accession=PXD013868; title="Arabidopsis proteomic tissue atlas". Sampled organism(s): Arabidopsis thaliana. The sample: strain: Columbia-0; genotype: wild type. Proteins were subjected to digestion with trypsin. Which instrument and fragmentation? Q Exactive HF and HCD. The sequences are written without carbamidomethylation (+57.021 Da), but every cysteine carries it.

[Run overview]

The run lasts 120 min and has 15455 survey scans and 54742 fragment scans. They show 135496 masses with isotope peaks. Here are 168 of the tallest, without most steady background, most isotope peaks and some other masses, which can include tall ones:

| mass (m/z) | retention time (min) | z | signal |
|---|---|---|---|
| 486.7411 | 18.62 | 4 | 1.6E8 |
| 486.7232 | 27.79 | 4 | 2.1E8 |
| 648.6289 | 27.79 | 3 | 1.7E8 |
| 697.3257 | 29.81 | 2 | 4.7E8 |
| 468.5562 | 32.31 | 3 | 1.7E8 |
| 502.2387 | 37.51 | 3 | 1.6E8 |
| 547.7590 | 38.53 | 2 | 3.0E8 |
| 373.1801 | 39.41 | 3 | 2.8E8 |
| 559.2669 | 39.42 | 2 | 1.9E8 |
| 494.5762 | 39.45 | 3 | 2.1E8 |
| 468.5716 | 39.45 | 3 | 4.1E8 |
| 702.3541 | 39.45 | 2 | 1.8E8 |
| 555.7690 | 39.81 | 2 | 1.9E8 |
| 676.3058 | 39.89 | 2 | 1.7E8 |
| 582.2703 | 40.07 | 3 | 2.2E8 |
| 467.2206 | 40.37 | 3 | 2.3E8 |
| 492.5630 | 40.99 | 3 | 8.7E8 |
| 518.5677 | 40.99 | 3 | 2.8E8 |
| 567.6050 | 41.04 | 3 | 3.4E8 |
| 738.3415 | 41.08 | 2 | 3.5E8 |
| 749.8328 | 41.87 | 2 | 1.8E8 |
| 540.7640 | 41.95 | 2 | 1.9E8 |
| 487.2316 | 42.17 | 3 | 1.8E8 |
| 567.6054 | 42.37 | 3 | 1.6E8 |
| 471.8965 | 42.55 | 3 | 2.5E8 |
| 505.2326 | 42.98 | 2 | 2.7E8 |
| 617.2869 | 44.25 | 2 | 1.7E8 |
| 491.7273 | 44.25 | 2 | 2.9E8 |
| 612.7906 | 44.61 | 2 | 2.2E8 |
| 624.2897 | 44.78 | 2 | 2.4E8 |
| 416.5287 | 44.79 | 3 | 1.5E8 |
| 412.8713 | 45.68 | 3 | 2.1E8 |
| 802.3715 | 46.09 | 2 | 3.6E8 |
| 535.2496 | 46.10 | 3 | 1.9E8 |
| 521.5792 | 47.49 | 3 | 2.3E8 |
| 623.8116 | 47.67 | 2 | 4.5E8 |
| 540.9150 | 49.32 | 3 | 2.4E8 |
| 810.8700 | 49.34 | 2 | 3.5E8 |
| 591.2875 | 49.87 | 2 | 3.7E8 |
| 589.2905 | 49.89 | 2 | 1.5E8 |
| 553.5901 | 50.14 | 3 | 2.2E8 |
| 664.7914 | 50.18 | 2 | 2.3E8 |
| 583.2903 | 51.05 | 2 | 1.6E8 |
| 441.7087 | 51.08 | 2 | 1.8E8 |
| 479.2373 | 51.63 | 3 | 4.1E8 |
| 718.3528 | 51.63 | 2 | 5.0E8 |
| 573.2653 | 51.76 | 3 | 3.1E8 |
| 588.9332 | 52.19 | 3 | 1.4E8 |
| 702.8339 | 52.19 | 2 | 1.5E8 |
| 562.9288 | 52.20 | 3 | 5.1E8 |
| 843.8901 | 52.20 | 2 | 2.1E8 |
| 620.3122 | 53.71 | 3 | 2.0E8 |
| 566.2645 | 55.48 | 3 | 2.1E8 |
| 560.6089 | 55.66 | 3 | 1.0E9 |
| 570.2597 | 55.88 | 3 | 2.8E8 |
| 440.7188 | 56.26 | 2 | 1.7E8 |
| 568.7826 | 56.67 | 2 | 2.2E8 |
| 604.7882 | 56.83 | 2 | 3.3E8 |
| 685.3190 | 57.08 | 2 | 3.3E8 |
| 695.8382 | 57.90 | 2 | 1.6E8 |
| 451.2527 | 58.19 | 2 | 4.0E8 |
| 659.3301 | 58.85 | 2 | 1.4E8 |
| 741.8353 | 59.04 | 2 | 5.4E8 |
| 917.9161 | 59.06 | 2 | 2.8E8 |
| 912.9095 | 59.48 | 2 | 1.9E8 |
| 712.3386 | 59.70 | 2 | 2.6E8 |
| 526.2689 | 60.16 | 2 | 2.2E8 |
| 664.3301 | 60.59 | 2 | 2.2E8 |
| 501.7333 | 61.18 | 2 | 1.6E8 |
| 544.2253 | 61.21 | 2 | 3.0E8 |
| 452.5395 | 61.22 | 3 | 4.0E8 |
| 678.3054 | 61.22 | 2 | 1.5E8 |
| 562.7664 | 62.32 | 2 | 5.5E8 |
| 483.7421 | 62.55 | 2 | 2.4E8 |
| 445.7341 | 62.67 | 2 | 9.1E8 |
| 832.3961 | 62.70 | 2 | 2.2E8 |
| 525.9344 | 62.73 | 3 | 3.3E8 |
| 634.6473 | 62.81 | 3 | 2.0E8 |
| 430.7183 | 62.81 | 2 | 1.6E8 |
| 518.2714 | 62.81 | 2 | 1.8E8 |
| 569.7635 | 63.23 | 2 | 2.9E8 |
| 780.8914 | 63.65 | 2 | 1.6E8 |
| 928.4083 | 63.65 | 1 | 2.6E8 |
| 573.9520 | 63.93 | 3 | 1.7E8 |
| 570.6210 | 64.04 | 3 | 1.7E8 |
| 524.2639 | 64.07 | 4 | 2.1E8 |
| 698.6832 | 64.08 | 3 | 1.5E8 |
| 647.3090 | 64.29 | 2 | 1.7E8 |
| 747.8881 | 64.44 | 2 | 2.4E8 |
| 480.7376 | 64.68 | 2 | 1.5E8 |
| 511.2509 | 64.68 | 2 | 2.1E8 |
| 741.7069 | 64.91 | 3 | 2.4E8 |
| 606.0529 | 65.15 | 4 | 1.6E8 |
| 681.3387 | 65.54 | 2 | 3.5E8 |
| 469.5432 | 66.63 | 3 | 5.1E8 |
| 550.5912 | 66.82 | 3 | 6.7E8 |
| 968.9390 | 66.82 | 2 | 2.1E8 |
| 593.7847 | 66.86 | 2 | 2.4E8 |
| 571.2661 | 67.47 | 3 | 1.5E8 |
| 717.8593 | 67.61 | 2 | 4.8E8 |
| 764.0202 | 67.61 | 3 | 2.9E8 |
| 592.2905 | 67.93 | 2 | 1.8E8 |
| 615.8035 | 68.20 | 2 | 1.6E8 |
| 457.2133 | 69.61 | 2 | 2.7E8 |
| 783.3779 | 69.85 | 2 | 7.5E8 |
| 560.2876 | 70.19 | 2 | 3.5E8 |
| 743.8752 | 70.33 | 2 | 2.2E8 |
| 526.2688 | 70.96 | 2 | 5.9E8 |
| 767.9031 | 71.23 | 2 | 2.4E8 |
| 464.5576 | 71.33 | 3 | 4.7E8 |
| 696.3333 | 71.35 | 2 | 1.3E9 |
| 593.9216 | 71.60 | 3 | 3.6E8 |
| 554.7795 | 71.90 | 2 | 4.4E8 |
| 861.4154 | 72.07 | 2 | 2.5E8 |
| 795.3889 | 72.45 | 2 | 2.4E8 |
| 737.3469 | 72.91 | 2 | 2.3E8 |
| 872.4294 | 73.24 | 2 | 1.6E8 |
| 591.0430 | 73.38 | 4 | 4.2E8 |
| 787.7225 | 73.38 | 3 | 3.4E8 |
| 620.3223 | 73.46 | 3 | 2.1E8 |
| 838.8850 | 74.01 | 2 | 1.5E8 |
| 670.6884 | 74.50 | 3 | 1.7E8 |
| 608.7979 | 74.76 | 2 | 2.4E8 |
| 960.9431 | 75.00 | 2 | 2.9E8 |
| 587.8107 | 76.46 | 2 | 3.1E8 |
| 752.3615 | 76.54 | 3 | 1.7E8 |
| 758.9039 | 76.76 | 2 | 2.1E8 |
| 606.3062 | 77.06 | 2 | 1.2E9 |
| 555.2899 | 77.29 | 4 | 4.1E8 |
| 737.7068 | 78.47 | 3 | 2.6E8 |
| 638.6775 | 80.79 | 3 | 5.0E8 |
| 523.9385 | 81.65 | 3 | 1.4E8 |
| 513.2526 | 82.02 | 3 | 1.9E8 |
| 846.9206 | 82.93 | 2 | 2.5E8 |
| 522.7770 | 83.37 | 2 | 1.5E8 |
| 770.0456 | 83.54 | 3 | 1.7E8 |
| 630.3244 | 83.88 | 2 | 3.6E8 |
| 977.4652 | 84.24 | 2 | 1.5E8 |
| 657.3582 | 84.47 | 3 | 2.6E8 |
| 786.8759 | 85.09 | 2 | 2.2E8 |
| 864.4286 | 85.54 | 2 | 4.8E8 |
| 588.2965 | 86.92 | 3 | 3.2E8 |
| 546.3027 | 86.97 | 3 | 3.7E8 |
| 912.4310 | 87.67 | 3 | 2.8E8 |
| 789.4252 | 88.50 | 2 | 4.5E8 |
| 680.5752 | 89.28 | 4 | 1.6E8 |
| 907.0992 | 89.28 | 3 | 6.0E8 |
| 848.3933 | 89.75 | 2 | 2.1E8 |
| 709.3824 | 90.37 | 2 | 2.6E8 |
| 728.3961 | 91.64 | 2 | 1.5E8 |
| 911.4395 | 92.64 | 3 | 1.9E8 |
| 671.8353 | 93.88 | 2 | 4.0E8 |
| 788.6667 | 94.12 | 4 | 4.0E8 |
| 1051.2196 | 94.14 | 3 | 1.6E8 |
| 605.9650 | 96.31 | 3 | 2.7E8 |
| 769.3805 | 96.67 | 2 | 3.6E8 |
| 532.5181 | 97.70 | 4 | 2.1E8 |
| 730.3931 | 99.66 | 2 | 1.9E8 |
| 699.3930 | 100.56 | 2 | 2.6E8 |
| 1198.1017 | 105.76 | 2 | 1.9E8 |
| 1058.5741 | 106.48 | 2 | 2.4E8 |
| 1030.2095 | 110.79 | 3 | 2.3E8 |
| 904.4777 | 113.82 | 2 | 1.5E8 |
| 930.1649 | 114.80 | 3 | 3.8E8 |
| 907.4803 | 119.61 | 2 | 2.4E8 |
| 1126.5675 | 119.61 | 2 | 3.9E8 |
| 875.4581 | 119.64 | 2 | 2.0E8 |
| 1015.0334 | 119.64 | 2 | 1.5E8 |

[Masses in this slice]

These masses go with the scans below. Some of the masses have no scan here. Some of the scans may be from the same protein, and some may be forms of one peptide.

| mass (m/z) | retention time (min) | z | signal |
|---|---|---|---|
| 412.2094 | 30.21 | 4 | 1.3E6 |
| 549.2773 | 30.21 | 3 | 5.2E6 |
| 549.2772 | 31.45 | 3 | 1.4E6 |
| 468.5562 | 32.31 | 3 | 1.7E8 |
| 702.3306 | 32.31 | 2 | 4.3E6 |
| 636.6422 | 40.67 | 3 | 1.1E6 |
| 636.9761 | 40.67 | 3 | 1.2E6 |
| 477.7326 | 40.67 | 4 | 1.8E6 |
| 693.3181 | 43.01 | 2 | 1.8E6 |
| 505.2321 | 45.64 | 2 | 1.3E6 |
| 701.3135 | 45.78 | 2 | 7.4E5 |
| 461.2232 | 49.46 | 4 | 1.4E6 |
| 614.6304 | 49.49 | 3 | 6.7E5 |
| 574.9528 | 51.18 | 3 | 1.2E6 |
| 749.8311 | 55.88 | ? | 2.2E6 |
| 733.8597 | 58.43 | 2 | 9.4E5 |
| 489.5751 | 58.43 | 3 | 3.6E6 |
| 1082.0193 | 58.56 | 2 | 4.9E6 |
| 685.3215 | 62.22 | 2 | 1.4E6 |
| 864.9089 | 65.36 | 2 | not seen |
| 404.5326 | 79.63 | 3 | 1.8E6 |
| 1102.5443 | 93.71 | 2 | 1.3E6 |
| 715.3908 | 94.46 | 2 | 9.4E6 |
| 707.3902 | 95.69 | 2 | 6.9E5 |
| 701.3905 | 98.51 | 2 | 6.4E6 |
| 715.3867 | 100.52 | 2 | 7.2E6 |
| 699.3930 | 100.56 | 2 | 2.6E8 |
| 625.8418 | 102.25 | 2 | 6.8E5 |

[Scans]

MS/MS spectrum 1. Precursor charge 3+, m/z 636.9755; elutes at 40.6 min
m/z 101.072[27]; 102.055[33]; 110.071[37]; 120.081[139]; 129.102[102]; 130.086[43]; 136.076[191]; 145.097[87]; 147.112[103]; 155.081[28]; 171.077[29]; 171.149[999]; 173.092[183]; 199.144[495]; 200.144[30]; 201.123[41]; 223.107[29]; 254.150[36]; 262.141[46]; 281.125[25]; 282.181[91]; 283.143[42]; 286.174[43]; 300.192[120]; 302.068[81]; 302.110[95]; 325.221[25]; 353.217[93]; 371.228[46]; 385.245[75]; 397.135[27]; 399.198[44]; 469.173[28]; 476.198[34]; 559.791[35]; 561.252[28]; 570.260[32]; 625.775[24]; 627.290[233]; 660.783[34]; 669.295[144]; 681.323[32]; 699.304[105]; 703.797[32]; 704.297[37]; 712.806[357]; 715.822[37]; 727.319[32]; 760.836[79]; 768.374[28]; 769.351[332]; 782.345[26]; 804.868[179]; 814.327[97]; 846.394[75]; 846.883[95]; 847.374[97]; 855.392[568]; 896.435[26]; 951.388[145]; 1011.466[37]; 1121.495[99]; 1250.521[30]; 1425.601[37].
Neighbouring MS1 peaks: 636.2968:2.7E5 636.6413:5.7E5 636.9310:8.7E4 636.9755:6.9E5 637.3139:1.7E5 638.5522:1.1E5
What it could be:
1. VVTALSSEGLHDEGNHDK with an M+1 precursor: 0.99
Ion assignments: 147.112 = y1, 262.141 = y2, 399.198 = y3, 570.260 = y5, 699.304 = y6, 814.327 = y7, 951.388 = y8, 476.198 = y8++, 1121.495 = y10, 561.252 = y10++, 1250.521 = y11, 625.775 = y11++, 669.295 = y12++, 712.806 = y13++, 769.351 = y14++, 804.868 = y15++, 855.392 = y16++, 199.144 = b2, 300.192 = b3, 371.228 = b4, 129.102 = y1-H2O, 130.086 = y1-NH3, 660.783 = y12-NH3++, 703.797 = y13-H2O++, 704.297 = y13-NH3++, 760.836 = y14-NH3++, 846.394 = y16-H2O++, 846.883 = y16-NH3++, 282.181 = b3-H2O, 353.217 = b4-H2O, 171.149 = a2, 145.097 = internal TA-CO, 155.081 = internal TA-H2O, 173.092 = internal TA, 201.123 = internal VT, 286.174 = internal TAL, 385.245 = internal VTAL, 102.055 = immonium E, 110.071 = immonium H

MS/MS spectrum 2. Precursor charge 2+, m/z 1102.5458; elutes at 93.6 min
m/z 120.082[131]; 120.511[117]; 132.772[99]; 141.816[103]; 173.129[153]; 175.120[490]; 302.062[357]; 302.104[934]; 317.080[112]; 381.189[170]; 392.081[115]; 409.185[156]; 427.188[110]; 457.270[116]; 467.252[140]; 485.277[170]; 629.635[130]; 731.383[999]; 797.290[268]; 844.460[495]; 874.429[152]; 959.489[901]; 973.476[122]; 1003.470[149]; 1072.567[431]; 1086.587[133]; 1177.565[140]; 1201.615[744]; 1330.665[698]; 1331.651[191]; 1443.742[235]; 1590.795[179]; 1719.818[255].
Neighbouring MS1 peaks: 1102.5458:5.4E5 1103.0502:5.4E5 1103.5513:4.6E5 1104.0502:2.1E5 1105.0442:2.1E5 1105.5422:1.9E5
What it could be:
1. SIGNLEM[+15.9949]LEELDISNNQIR: 0.99
Ion assignments: 175.120 = y1, 731.383 = y6, 844.460 = y7, 959.489 = y8, 1072.567 = y9, 1201.615 = y10, 1330.665 = y11, 1443.742 = y12, 1590.795 = y13, 1719.818 = y14, 485.277 = b5, 874.429 = b8, 1003.470 = b9, 173.129 = a2

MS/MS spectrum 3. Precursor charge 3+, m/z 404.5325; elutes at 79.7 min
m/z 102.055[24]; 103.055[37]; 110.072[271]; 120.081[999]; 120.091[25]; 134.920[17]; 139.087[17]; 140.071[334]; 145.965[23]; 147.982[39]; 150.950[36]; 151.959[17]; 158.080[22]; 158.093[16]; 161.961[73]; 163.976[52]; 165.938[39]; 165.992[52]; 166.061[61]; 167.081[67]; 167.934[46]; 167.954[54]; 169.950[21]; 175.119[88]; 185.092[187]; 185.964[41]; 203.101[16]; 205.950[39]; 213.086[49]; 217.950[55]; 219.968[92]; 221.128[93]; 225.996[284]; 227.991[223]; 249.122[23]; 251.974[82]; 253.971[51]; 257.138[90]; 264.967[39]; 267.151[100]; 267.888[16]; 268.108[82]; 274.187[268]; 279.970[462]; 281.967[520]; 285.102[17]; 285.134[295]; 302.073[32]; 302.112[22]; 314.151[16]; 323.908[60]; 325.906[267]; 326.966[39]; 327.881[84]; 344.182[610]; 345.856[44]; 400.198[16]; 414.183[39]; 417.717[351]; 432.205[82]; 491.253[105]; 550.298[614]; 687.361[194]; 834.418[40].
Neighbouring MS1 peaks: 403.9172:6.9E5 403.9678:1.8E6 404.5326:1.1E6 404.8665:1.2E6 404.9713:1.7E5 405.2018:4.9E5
What it could be:
1. ETFFHFEVR: 0.99
Ion assignments: 175.119 = y1, 274.187 = y2, 550.298 = y4, 687.361 = y5, 344.182 = y5++, 834.418 = y6, 417.717 = y6++, 491.253 = y7++, 158.093 = y1-NH3, 213.086 = b2-H2O, 102.055 = a1, 203.101 = a2, 221.128 = internal TF-CO, 249.122 = internal TF, 257.138 = internal FH-CO, 285.134 = internal FH, 432.205 = internal FFH, 110.072 = immonium H, 120.081 = immonium F

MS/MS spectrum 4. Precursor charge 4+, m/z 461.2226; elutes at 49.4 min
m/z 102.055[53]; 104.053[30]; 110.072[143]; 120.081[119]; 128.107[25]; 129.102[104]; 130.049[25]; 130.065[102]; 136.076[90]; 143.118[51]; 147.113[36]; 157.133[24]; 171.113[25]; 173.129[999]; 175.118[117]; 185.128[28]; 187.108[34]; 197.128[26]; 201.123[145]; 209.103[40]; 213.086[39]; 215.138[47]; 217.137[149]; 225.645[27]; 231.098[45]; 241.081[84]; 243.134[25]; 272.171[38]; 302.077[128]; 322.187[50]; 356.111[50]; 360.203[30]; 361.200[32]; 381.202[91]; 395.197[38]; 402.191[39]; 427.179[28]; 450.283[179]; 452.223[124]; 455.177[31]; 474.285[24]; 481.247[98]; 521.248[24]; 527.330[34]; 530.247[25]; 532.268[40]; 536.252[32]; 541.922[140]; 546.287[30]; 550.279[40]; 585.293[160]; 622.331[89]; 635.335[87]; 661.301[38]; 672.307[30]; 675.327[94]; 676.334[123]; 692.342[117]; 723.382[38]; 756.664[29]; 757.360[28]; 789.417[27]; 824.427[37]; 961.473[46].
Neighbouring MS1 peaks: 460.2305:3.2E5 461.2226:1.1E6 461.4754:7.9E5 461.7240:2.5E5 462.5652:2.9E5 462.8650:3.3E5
What it could be:
1. SLEEDVAHHTTGDFRK: 0.99
Ion assignments: 147.113 = y1, 450.283 = y3, 225.645 = y3++, 622.331 = y5, 723.382 = y6, 824.427 = y7, 481.247 = y8++, 585.293 = y10++, 692.342 = y12++, 201.123 = b2, 129.102 = y1-H2O, 173.129 = a2, 143.118 = internal VA-CO, 171.113 = internal VA, 209.103 = internal AH, 215.138 = internal LE-CO, 243.134 = internal LE, 102.055 = immonium E, 110.072 = immonium H, 120.081 = immonium F

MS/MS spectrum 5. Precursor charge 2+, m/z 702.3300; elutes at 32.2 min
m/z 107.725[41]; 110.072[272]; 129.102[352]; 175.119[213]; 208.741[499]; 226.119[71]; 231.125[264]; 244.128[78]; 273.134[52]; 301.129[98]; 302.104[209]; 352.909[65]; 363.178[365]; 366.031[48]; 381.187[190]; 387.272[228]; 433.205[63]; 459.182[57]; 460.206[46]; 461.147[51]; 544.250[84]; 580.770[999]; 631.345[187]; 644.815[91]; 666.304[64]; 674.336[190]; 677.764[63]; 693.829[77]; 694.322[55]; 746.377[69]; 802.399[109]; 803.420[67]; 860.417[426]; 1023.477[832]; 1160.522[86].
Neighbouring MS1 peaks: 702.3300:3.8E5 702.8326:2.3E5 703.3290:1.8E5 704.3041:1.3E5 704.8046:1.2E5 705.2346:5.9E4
What it could be:
1. DKHYNDEDVIR: 0.99
Ion assignments: 175.119 = y1, 387.272 = y3, 631.345 = y5, 746.377 = y6, 860.417 = y7, 1023.477 = y8, 1160.522 = y9, 580.770 = y9++, 644.815 = y10++, 244.128 = b2, 381.187 = b3, 544.250 = b4, 226.119 = b2-H2O, 363.178 = b3-H2O, 693.829 = precursor-NH3++, 273.134 = internal HY-CO, 301.129 = internal HY, 110.072 = immonium H

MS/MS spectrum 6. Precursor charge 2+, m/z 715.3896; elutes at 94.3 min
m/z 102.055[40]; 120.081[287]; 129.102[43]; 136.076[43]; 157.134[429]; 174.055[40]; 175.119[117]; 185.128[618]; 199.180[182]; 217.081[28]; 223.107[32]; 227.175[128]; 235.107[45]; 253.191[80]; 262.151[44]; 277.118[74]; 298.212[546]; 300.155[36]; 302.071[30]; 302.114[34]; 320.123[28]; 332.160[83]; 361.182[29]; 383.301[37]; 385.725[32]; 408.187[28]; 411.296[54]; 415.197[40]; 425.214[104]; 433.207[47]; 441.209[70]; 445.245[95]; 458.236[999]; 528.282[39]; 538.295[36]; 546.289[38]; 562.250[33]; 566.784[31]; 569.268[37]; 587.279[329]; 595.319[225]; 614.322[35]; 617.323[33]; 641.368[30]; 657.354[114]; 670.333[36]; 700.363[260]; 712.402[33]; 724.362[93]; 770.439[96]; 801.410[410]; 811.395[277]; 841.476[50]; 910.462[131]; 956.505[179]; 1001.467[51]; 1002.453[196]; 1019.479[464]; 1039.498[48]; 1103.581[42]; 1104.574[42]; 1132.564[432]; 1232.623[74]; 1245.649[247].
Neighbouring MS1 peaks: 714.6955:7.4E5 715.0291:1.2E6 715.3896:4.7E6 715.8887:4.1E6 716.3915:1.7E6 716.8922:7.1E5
What it could be:
1. AILLW[+31.9898]TLEPGER: 0.90
Ion assignments: 175.119 = y1, 361.182 = y3, 458.236 = y4, 587.279 = y5, 700.363 = y6, 801.410 = y7, 1019.479 = y8, 1132.564 = y9, 566.784 = y9++, 1245.649 = y10, 185.128 = b2, 298.212 = b3, 411.296 = b4, 441.209 = y4-NH3, 569.268 = y5-H2O, 1001.467 = y8-H2O, 1002.453 = y8-NH3, 614.322 = y10-H2O++, 712.402 = b6-H2O, 157.134 = a2, 383.301 = a4, 199.180 = internal IL-CO, 227.175 = internal IL, 302.114 = internal W[+31.9898]T-H2O, 320.123 = internal W[+31.9898]T, 332.160 = internal LW[+31.9898], 415.197 = internal LW[+31.9898]T-H2O, 433.207 = internal LW[+31.9898]T, 445.245 = internal LLW[+31.9898], 546.289 = internal LLW[+31.9898]T, 562.250 = internal W[+31.9898]TLE, 102.055 = immonium E

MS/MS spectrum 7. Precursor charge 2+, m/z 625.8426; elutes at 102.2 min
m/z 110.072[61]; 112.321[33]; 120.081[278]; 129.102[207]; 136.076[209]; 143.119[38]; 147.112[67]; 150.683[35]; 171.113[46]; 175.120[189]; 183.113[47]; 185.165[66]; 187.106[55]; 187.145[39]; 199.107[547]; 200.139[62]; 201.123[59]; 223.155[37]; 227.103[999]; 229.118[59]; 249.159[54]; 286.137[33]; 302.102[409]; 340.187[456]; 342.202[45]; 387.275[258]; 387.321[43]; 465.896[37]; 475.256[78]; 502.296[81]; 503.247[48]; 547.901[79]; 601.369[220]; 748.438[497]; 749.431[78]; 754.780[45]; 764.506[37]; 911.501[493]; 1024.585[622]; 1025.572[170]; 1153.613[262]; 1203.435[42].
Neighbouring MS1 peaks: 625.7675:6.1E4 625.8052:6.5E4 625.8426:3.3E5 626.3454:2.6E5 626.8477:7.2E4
What it could be:
1. PELYFVDVLR: 0.99
Ion assignments: 175.120 = y1, 387.275 = y3, 502.296 = y4, 601.369 = y5, 748.438 = y6, 911.501 = y7, 1024.585 = y8, 1153.613 = y9, 227.103 = b2, 340.187 = b3, 503.247 = b4, 199.107 = a2, 475.256 = a4, 120.081 = immonium F, 136.076 = immonium Y

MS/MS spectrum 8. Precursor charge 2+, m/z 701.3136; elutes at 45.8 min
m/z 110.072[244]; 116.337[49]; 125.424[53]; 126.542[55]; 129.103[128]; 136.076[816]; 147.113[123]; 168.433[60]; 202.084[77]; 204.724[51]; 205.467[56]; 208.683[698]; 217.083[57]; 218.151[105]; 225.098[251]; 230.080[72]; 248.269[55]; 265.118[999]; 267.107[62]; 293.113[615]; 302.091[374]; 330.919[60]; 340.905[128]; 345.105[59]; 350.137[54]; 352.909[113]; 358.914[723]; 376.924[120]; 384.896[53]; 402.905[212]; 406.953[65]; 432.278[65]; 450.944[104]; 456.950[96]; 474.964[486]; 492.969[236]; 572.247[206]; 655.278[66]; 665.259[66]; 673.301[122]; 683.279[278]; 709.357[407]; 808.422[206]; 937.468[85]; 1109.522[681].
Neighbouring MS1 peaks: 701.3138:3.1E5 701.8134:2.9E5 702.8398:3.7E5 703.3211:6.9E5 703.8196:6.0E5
What it could be:
1. YEGDEVNM[+31.9898]TLAK: 0.90
Ion assignments: 147.113 = y1, 218.151 = y2, 432.278 = y4, 709.357 = y6, 808.422 = y7, 937.468 = y8, 1109.522 = y10, 293.113 = b2, 350.137 = b3, 129.103 = y1-H2O, 265.118 = a2, 136.076 = immonium Y

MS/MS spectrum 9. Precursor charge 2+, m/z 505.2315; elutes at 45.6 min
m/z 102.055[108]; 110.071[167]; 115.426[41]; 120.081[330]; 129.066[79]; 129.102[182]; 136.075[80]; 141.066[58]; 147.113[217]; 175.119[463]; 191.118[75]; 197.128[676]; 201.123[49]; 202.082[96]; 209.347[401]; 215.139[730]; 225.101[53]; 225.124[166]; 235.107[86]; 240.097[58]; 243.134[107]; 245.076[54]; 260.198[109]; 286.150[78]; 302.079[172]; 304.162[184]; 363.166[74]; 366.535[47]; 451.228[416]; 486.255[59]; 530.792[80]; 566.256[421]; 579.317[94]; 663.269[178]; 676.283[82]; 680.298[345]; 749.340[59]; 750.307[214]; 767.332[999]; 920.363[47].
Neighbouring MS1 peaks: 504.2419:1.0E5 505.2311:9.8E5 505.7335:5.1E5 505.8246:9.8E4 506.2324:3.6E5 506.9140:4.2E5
What it could be:
1. ELSNDFER: 0.99
Ion assignments: 175.119 = y1, 304.162 = y2, 451.228 = y3, 566.256 = y4, 680.298 = y5, 767.332 = y6, 243.134 = b2, 286.150 = y2-H2O, 663.269 = y5-NH3, 750.307 = y6-NH3, 225.124 = b2-H2O, 102.055 = a1, 215.139 = a2, 201.123 = internal LS, 202.082 = internal SN, 120.081 = immonium F

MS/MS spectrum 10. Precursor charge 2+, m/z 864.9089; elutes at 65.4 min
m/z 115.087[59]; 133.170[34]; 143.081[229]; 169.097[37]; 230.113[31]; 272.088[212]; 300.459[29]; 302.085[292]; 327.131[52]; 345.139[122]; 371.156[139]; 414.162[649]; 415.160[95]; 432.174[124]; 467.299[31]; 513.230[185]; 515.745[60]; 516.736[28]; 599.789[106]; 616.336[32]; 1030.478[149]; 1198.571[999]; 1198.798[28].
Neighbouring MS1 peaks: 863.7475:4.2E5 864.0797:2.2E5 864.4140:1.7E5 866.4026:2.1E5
What it could be:
1. [+43.0058]-VSDSVPAPSDDAEQLR: 0.40
Ion assignments: 616.336 = y5, 1030.478 = y9, 515.745 = y9++, 1198.571 = y11, 599.789 = y11++, 143.081 = b1, 230.113 = b2, 345.139 = b3, 432.174 = b4, 327.131 = b3-H2O, 414.162 = b4-H2O, 513.230 = b5-H2O, 115.087 = a1, 169.097 = internal PA, 371.156 = internal APSD

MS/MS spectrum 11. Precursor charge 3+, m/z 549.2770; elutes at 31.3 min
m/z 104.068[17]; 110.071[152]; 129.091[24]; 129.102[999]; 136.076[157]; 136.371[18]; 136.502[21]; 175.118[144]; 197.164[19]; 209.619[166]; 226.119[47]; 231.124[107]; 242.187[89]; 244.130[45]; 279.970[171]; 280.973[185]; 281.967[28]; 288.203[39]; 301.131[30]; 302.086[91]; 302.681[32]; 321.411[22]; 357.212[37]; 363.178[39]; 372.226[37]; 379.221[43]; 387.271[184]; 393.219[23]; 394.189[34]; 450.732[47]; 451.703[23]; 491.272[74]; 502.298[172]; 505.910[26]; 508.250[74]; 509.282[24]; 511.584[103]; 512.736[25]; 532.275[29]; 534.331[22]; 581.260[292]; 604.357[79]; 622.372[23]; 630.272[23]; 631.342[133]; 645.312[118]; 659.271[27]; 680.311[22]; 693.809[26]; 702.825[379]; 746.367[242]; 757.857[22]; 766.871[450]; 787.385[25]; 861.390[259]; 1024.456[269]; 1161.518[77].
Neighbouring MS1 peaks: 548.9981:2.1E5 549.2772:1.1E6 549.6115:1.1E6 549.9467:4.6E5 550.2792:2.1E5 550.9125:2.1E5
Against scan 5, this peptide measures about 242.16 Da heavier. Shared peaks include scan 5's y1, y3, y5 and y6.
What it could be:
1. IKDKHYN[+0.9840]DEDVIR: 0.99
Ion assignments: 175.118 = y1, 288.203 = y2, 387.271 = y3, 502.298 = y4, 631.342 = y5, 746.367 = y6, 861.390 = y7, 1024.456 = y8, 512.736 = y8++, 1161.518 = y9, 581.260 = y9++, 645.312 = y10++, 702.825 = y11++, 766.871 = y12++, 511.584 = y12+++, 242.187 = b2, 357.212 = b3, 622.372 = b5, 393.219 = b6++, 450.732 = b7++, 508.250 = b8++, 630.272 = b10++, 693.809 = y11-H2O++, 757.857 = y12-H2O++, 604.357 = b5-H2O, 302.681 = b5-H2O++, 244.130 = internal KD, 301.131 = internal HY, 372.226 = internal KDK, 509.282 = internal KDKH, 110.071 = immonium H, 136.076 = immonium Y

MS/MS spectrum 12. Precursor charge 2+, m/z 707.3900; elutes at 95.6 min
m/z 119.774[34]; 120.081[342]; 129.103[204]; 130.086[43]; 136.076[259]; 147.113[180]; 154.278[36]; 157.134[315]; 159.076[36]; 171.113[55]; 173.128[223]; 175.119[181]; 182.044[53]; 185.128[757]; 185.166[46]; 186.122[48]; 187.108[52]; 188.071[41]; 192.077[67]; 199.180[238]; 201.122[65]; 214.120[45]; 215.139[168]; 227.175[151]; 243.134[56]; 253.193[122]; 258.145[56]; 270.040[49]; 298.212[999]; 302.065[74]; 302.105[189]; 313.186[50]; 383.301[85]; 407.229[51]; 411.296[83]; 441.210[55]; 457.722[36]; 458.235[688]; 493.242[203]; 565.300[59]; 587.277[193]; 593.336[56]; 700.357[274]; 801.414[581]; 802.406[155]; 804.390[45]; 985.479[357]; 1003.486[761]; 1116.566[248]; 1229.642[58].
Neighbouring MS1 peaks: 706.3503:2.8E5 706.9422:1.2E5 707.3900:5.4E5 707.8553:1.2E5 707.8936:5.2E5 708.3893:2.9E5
Against scan 6, this peptide measures about 16.00 Da lighter. Shared peaks include that scan's b2, b3, b4, y1, y4, y5, y6 and y7. Shifted by that mass: that scan's y8 to 1003.486, y9 to 1116.566, y10 to 1229.642.
What it could be:
1. AILLW[+15.9949]TLEPGER: 0.90
Ion assignments: 175.119 = y1, 458.235 = y4, 587.277 = y5, 700.357 = y6, 801.414 = y7, 1003.486 = y8, 1116.566 = y9, 1229.642 = y10, 185.128 = b2, 298.212 = b3, 411.296 = b4, 441.210 = y4-NH3, 985.479 = y8-H2O, 493.242 = y8-H2O++, 157.134 = a2, 383.301 = a4, 199.180 = internal IL-CO, 215.139 = internal TL, 227.175 = internal IL, 243.134 = internal LE

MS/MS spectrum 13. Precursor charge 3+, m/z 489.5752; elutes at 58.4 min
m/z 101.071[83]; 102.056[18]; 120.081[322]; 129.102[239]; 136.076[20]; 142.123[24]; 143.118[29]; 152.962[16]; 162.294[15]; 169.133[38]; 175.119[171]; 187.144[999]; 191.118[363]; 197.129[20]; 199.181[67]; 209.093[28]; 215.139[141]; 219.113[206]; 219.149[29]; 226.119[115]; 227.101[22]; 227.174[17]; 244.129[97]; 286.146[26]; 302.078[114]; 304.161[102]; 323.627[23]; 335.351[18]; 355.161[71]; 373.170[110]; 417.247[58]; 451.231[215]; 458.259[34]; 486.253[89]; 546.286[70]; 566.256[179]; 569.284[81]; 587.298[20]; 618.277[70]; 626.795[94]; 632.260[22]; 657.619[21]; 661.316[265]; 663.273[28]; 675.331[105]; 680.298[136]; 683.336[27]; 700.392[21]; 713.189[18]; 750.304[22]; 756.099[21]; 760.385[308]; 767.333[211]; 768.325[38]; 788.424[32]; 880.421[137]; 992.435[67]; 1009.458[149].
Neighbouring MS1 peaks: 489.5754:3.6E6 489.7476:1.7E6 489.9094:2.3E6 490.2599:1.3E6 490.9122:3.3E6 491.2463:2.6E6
Relative to scan 9, the neutral mass is about 457.26 Da heavier. Shared peaks include scan 9's y1, y2, y3, y4, y5 and y6. Shifted by that mass: scan 9's b2 to 700.392 (b6 here).
What it could be:
1. TLDKELSNDFER: 0.99
Ion assignments: 175.119 = y1, 304.161 = y2, 451.231 = y3, 226.119 = y3++, 566.256 = y4, 680.298 = y5, 767.333 = y6, 880.421 = y7, 1009.458 = y8, 569.284 = y9++, 626.795 = y10++, 683.336 = y11++, 215.139 = b2, 458.259 = b4, 587.298 = b5, 700.392 = b6, 286.146 = y2-H2O, 663.273 = y5-NH3, 750.304 = y6-NH3, 992.435 = y8-NH3, 618.277 = y10-NH3++, 197.129 = b2-H2O, 187.144 = a2, 244.129 = internal DK, 355.161 = internal DKE-H2O, 373.170 = internal DKE, 486.253 = internal LDKE, 102.056 = immonium E, 120.081 = immonium F

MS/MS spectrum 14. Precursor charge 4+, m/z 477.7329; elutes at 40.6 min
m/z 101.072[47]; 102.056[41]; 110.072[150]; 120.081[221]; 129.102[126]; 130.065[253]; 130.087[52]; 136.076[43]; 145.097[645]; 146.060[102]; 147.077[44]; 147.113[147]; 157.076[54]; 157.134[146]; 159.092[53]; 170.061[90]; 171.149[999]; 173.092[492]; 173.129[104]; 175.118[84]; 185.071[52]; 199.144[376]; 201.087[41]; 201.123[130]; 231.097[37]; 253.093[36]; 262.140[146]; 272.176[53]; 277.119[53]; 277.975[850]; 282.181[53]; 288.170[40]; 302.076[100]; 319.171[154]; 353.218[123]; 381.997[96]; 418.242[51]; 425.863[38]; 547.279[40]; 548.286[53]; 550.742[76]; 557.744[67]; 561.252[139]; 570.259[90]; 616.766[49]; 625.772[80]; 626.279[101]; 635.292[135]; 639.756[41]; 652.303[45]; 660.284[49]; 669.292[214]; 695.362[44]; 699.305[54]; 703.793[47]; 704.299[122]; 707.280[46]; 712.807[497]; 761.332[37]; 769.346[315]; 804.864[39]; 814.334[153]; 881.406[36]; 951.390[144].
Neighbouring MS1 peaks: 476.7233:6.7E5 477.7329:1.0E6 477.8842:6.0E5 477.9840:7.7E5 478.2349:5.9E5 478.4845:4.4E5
What it could be:
1. VVTALSSEGLHDEGNHDK: 0.99
Ion assignments: 147.113 = y1, 262.140 = y2, 570.259 = y5, 699.305 = y6, 814.334 = y7, 951.390 = y8, 561.252 = y10++, 625.772 = y11++, 669.292 = y12++, 712.807 = y13++, 769.346 = y14++, 804.864 = y15++, 199.144 = b2, 881.406 = b17++, 129.102 = y1-H2O, 130.087 = y1-NH3, 277.119 = y5-NH3++, 616.766 = y11-H2O++, 660.284 = y12-H2O++, 703.793 = y13-H2O++, 704.299 = y13-NH3++, 282.181 = b3-H2O, 353.218 = b4-H2O, 171.149 = a2, 145.097 = internal TA-CO, 173.092 = internal TA, 173.129 = internal VT-CO, 201.123 = internal VT, 253.093 = internal HD, 102.056 = immonium E, 110.072 = immonium H, 626.279 = y11++ isotope

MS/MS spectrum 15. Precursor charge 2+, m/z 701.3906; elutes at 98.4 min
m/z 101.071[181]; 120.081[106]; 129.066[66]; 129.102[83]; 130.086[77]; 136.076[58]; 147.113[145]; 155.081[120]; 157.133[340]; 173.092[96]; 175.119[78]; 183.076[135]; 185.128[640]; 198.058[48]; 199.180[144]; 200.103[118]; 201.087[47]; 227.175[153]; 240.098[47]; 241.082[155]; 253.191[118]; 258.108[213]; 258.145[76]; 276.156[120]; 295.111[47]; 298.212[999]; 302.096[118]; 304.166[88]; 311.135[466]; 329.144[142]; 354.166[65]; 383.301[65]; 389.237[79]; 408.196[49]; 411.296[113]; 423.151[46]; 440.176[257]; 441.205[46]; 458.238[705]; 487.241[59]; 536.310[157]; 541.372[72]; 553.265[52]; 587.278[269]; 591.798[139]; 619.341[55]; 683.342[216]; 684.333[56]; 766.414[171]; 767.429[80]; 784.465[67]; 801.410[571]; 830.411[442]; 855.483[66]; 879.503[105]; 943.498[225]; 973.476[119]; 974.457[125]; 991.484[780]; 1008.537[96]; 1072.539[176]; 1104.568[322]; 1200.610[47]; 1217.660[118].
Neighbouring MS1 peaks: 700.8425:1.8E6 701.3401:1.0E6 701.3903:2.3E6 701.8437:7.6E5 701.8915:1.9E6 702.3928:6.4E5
Against scan 12, the neutral mass is about 12.00 Da lighter. Recurring here: that scan's b2, b3, b4, y1, y4, y5 and y7. Shifted by that mass: scan 12's y8 to 991.484, y9 to 1104.568, y10 to 1217.660.
What it could be:
1. AILLW[+3.9949]TLEPGER: 0.90
Ion assignments: 175.119 = y1, 458.238 = y4, 587.278 = y5, 801.410 = y7, 991.484 = y8, 1104.568 = y9, 1217.660 = y10, 185.128 = b2, 298.212 = b3, 411.296 = b4, 441.205 = y4-NH3, 683.342 = y6-NH3, 973.476 = y8-H2O, 974.457 = y8-NH3, 487.241 = y8-H2O++, 157.133 = a2, 383.301 = a4, 155.081 = internal PG, 199.180 = internal IL-CO, 227.175 = internal IL, 304.166 = internal LW[+3.9949]

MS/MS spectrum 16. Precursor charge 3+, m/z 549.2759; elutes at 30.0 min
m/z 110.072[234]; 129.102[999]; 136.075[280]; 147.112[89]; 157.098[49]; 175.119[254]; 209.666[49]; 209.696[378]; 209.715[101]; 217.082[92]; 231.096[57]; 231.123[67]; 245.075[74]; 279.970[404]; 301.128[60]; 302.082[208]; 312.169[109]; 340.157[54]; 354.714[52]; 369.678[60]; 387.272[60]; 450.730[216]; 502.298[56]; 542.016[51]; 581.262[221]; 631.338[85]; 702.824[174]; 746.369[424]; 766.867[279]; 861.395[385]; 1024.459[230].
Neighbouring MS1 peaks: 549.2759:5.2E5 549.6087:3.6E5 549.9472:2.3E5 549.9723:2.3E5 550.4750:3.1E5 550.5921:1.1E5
Same precursor as scan 11. Shared peaks include scan 11's y4, y5, y6, y7, y8, y9++, y11++ and y12++.
What it could be:
1. IKDKHYN[+0.9840]DEDVIR: 0.99
Ion assignments: 175.119 = y1, 387.272 = y3, 502.298 = y4, 631.338 = y5, 746.369 = y6, 861.395 = y7, 1024.459 = y8, 581.262 = y9++, 702.824 = y11++, 766.867 = y12++, 450.730 = b7++, 217.082 = internal DE-CO, 245.075 = internal DE, 301.128 = internal HY, 110.072 = immonium H, 136.075 = immonium Y

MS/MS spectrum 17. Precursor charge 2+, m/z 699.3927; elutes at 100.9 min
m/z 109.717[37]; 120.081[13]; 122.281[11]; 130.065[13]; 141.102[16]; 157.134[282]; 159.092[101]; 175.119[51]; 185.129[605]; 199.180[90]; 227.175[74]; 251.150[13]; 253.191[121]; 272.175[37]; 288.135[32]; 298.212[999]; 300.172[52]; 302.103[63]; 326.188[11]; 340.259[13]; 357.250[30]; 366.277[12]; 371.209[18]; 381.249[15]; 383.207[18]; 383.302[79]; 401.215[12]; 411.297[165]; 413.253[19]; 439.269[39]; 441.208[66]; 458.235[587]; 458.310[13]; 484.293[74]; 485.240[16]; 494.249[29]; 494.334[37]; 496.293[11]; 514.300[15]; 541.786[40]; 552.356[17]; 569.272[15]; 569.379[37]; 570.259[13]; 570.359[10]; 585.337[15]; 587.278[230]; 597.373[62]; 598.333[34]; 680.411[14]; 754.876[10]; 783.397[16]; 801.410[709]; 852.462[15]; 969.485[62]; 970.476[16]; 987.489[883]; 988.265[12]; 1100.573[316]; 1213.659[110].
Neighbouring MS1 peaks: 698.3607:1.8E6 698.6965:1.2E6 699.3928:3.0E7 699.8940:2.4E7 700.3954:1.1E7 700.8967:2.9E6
Relative to scan 15, the neutral mass is about 4.00 Da lighter. The peaks in common include scan 15's b2, b3, b4, y1, y4, y5 and y7. Moved by the same mass: that scan's y8 to 987.489, y9 to 1100.573, y10 to 1213.659.
What it could be:
1. AILLWTLEPGER: 0.99
Ion assignments: 175.119 = y1, 458.235 = y4, 587.278 = y5, 801.410 = y7, 987.489 = y8, 494.249 = y8++, 1100.573 = y9, 1213.659 = y10, 185.129 = b2, 298.212 = b3, 411.297 = b4, 597.373 = b5, 441.208 = y4-NH3, 569.272 = y5-H2O, 783.397 = y7-H2O, 969.485 = y8-H2O, 485.240 = y8-H2O++, 541.786 = y9-H2O++, 598.333 = y10-H2O++, 680.411 = b6-H2O, 157.134 = a2, 383.302 = a4, 569.379 = a5, 199.180 = internal IL-CO, 227.175 = internal IL, 272.175 = internal LW-CO, 288.135 = internal WT, 300.172 = internal LW, 340.259 = internal ILL, 383.207 = internal LWT-H2O, 401.215 = internal LWT, 413.253 = internal LLW, 514.300 = internal LLWT, 159.092 = immonium W

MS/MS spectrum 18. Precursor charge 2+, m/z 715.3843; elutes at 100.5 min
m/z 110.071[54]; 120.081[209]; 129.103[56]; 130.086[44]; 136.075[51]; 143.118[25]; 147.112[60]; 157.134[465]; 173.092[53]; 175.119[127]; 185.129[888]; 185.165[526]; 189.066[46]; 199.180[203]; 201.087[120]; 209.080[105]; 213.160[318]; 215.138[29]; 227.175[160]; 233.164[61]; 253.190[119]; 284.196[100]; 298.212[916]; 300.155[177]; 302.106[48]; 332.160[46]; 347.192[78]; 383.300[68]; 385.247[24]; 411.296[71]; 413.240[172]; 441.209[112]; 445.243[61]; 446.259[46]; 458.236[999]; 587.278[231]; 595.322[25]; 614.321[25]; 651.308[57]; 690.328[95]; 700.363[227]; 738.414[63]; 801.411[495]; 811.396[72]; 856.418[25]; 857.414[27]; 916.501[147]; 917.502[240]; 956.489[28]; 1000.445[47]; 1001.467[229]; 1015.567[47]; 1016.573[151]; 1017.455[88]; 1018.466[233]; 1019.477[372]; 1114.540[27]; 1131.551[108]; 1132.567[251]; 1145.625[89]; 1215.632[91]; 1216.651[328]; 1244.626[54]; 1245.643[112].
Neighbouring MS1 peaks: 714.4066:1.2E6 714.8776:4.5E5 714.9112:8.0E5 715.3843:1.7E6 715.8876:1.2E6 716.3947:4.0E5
The same precursor as scan 6, but 6 min later. Recurring here: scan 6's y1, y4, y5, y6, y7, y8, y9 and y10.
What it could be:
1. AILLW[+31.9898]TLEPGER: 0.90
Ion assignments: 175.119 = y1, 458.236 = y4, 587.278 = y5, 700.363 = y6, 801.411 = y7, 1019.477 = y8, 1132.567 = y9, 1245.643 = y10, 185.129 = b2, 298.212 = b3, 411.296 = b4, 441.209 = y4-NH3, 1001.467 = y8-H2O, 614.321 = y10-H2O++, 157.134 = a2, 383.300 = a4, 199.180 = internal IL-CO, 215.138 = internal TL, 227.175 = internal IL, 332.160 = internal LW[+31.9898], 445.243 = internal LLW[+31.9898]

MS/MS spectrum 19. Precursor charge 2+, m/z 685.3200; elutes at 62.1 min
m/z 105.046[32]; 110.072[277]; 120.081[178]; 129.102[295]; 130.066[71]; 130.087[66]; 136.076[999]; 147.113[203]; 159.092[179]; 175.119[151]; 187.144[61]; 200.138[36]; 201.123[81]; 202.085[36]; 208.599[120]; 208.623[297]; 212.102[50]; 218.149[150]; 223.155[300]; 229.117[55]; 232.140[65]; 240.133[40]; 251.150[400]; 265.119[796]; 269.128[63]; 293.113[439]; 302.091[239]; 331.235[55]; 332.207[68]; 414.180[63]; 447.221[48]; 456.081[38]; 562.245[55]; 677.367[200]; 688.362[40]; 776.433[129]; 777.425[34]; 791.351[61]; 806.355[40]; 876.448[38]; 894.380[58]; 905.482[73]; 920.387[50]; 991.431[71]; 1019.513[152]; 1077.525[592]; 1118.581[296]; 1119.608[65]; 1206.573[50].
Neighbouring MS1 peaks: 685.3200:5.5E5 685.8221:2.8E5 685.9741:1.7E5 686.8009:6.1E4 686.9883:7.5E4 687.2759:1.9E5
Compared with scan 8, this peptide measures about 31.99 Da lighter. Recurring here: that scan's b2, y1 and y2. Shifted by that mass: that scan's y6 to 677.367, y7 to 776.433, y8 to 905.482, y10 to 1077.525.
What it could be:
1. YEGDEVNMTLAK: 0.99
Ion assignments: 147.113 = y1, 218.149 = y2, 331.235 = y3, 677.367 = y6, 776.433 = y7, 905.482 = y8, 1077.525 = y10, 1206.573 = y11, 293.113 = b2, 129.102 = y1-H2O, 130.087 = y1-NH3, 200.138 = y2-H2O, 201.123 = y2-NH3, 265.119 = a2, 229.117 = internal EV, 136.076 = immonium Y

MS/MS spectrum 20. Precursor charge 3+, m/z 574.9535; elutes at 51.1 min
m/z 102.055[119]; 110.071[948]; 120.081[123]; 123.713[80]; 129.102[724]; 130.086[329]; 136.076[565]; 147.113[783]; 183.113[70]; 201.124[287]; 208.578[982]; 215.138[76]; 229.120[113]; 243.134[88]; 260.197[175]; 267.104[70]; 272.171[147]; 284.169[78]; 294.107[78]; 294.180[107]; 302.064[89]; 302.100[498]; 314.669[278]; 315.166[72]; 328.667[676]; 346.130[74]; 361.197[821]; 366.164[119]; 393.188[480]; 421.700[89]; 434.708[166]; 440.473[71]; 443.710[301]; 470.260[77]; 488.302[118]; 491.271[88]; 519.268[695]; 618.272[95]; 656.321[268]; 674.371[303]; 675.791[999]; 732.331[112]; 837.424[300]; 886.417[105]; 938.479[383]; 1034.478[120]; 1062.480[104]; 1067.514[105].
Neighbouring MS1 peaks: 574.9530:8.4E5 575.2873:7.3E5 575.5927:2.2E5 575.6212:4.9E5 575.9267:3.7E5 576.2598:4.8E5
What it could be:
1. RQAYHETYGEDLLK: 0.99
Ion assignments: 147.113 = y1, 260.197 = y2, 488.302 = y4, 674.371 = y6, 837.424 = y7, 938.479 = y8, 1067.514 = y9, 519.268 = b4, 656.321 = b5, 328.667 = b5++, 393.188 = b6++, 886.417 = b7, 443.710 = b7++, 618.272 = b10++, 675.791 = b11++, 732.331 = b12++, 129.102 = y1-H2O, 130.086 = y1-NH3, 434.708 = b7-H2O++, 491.271 = a4, 201.124 = internal DL-CO, 229.120 = internal DL, 302.100 = internal GED, 102.055 = immonium E, 110.071 = immonium H, 136.076 = immonium Y

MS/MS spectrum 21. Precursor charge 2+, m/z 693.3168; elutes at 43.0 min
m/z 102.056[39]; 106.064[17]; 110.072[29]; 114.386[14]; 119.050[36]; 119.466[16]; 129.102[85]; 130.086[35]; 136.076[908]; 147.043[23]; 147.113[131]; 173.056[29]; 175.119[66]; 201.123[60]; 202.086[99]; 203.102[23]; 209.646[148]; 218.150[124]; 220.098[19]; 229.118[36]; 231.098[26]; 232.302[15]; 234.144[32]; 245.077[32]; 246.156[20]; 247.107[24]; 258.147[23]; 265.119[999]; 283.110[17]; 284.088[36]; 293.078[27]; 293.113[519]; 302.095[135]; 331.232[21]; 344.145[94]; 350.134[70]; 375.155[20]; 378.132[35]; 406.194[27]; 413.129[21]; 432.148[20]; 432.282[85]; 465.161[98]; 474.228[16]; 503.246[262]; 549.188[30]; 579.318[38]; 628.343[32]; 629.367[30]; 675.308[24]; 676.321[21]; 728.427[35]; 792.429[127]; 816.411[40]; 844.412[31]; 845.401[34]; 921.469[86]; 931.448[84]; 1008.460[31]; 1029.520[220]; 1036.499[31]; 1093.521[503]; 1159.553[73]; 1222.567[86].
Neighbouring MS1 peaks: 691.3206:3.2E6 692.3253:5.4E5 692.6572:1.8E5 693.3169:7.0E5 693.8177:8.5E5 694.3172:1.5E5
Compared with scan 19, the neutral mass is about 15.99 Da heavier. Shared peaks include that scan's b2, y1, y2 and y3. Shifted by that mass: scan 19's y7 to 792.429, y8 to 921.469, y10 to 1093.521, y11 to 1222.567.
What it could be:
1. YEGDEVNM[+15.9949]TLAK: 0.99
Ion assignments: 147.113 = y1, 218.150 = y2, 331.232 = y3, 432.282 = y4, 579.318 = y5, 792.429 = y7, 921.469 = y8, 1036.499 = y9, 1093.521 = y10, 1222.567 = y11, 293.113 = b2, 350.134 = b3, 465.161 = b4, 129.102 = y1-H2O, 130.086 = y1-NH3, 201.123 = y2-NH3, 629.367 = y6-CH4SO, 728.427 = y7-CH4SO, 1029.520 = y10-CH4SO, 265.119 = a2, 173.056 = internal GD, 229.118 = internal EV, 245.077 = internal DE, 344.145 = internal DEV, 102.056 = immonium E, 136.076 = immonium Y

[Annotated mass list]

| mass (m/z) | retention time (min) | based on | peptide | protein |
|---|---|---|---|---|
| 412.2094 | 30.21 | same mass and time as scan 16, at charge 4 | IKDKHYN[+0.9840]DEDVIR | ANN1 |
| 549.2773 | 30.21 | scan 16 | IKDKHYN[+0.9840]DEDVIR | ANN1 |
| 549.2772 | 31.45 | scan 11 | IKDKHYN[+0.9840]DEDVIR | ANN1 |
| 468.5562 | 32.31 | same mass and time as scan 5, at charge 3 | DKHYNDEDVIR | ANN1 |
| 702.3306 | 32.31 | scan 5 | DKHYNDEDVIR | ANN1 |
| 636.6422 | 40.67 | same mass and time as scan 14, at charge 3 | VVTALSSEGLHDEGNHDK | PEX1 |
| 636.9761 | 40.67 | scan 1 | VVTALSSEGLHDEGNHDK with an M+1 precursor | PEX1 |
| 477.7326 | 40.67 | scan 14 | VVTALSSEGLHDEGNHDK | PEX1 |
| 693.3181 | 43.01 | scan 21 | YEGDEVNM[+15.9949]TLAK | ANN1 |
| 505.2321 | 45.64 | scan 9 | ELSNDFER | ANN1 |
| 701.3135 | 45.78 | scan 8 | YEGDEVNM[+31.9898]TLAK | ANN1 |
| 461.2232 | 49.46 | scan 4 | SLEEDVAHHTTGDFRK | ANN1 |
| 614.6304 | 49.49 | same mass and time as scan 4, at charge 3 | SLEEDVAHHTTGDFRK | ANN1 |
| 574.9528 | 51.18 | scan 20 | RQAYHETYGEDLLK | ANN1 |
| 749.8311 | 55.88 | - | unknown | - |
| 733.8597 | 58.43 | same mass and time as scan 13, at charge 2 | TLDKELSNDFER | ANN1 |
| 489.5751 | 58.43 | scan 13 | TLDKELSNDFER | ANN1 |
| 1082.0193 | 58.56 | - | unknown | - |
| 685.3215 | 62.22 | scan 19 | YEGDEVNMTLAK | ANN1 |
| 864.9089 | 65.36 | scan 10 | [+43.0058]-VSDSVPAPSDDAEQLR (only a guess) | ANN1, if the peptide is right |
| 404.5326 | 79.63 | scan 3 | ETFFHFEVR | PEX1 |
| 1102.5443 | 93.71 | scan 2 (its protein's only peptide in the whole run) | SIGNLEM[+15.9949]LEELDISNNQIR | PIRL4 (rests on one peptide) |
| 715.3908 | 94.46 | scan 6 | AILLW[+31.9898]TLEPGER | ANN1 |
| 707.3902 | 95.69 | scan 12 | AILLW[+15.9949]TLEPGER | ANN1 |
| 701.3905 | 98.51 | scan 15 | AILLW[+3.9949]TLEPGER | ANN1 |
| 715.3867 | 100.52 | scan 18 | AILLW[+31.9898]TLEPGER | ANN1 |
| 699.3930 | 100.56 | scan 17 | AILLWTLEPGER | ANN1 |
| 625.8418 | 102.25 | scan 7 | PELYFVDVLR | ANN1 |

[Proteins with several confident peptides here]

- Scans 1, 3 and 14: 2 peptides of Peroxisomal ATPase PEX1 (PEX1, Q9FNP1). These scans cover residues 398-415 and 451-459 of its 1130 residues.
- Scans 4, 5, 6, 7, 8, 9, 11, 12, 13, 15, 16, 17, 18, 19, 20 and 21: 9 peptides of Annexin D1 (ANN1, Q9SYT0). These scans cover residues 50-87, 132-147, 158-169, 179-191 and 243-252 of its 317 residues. Scan 10 may belong here too.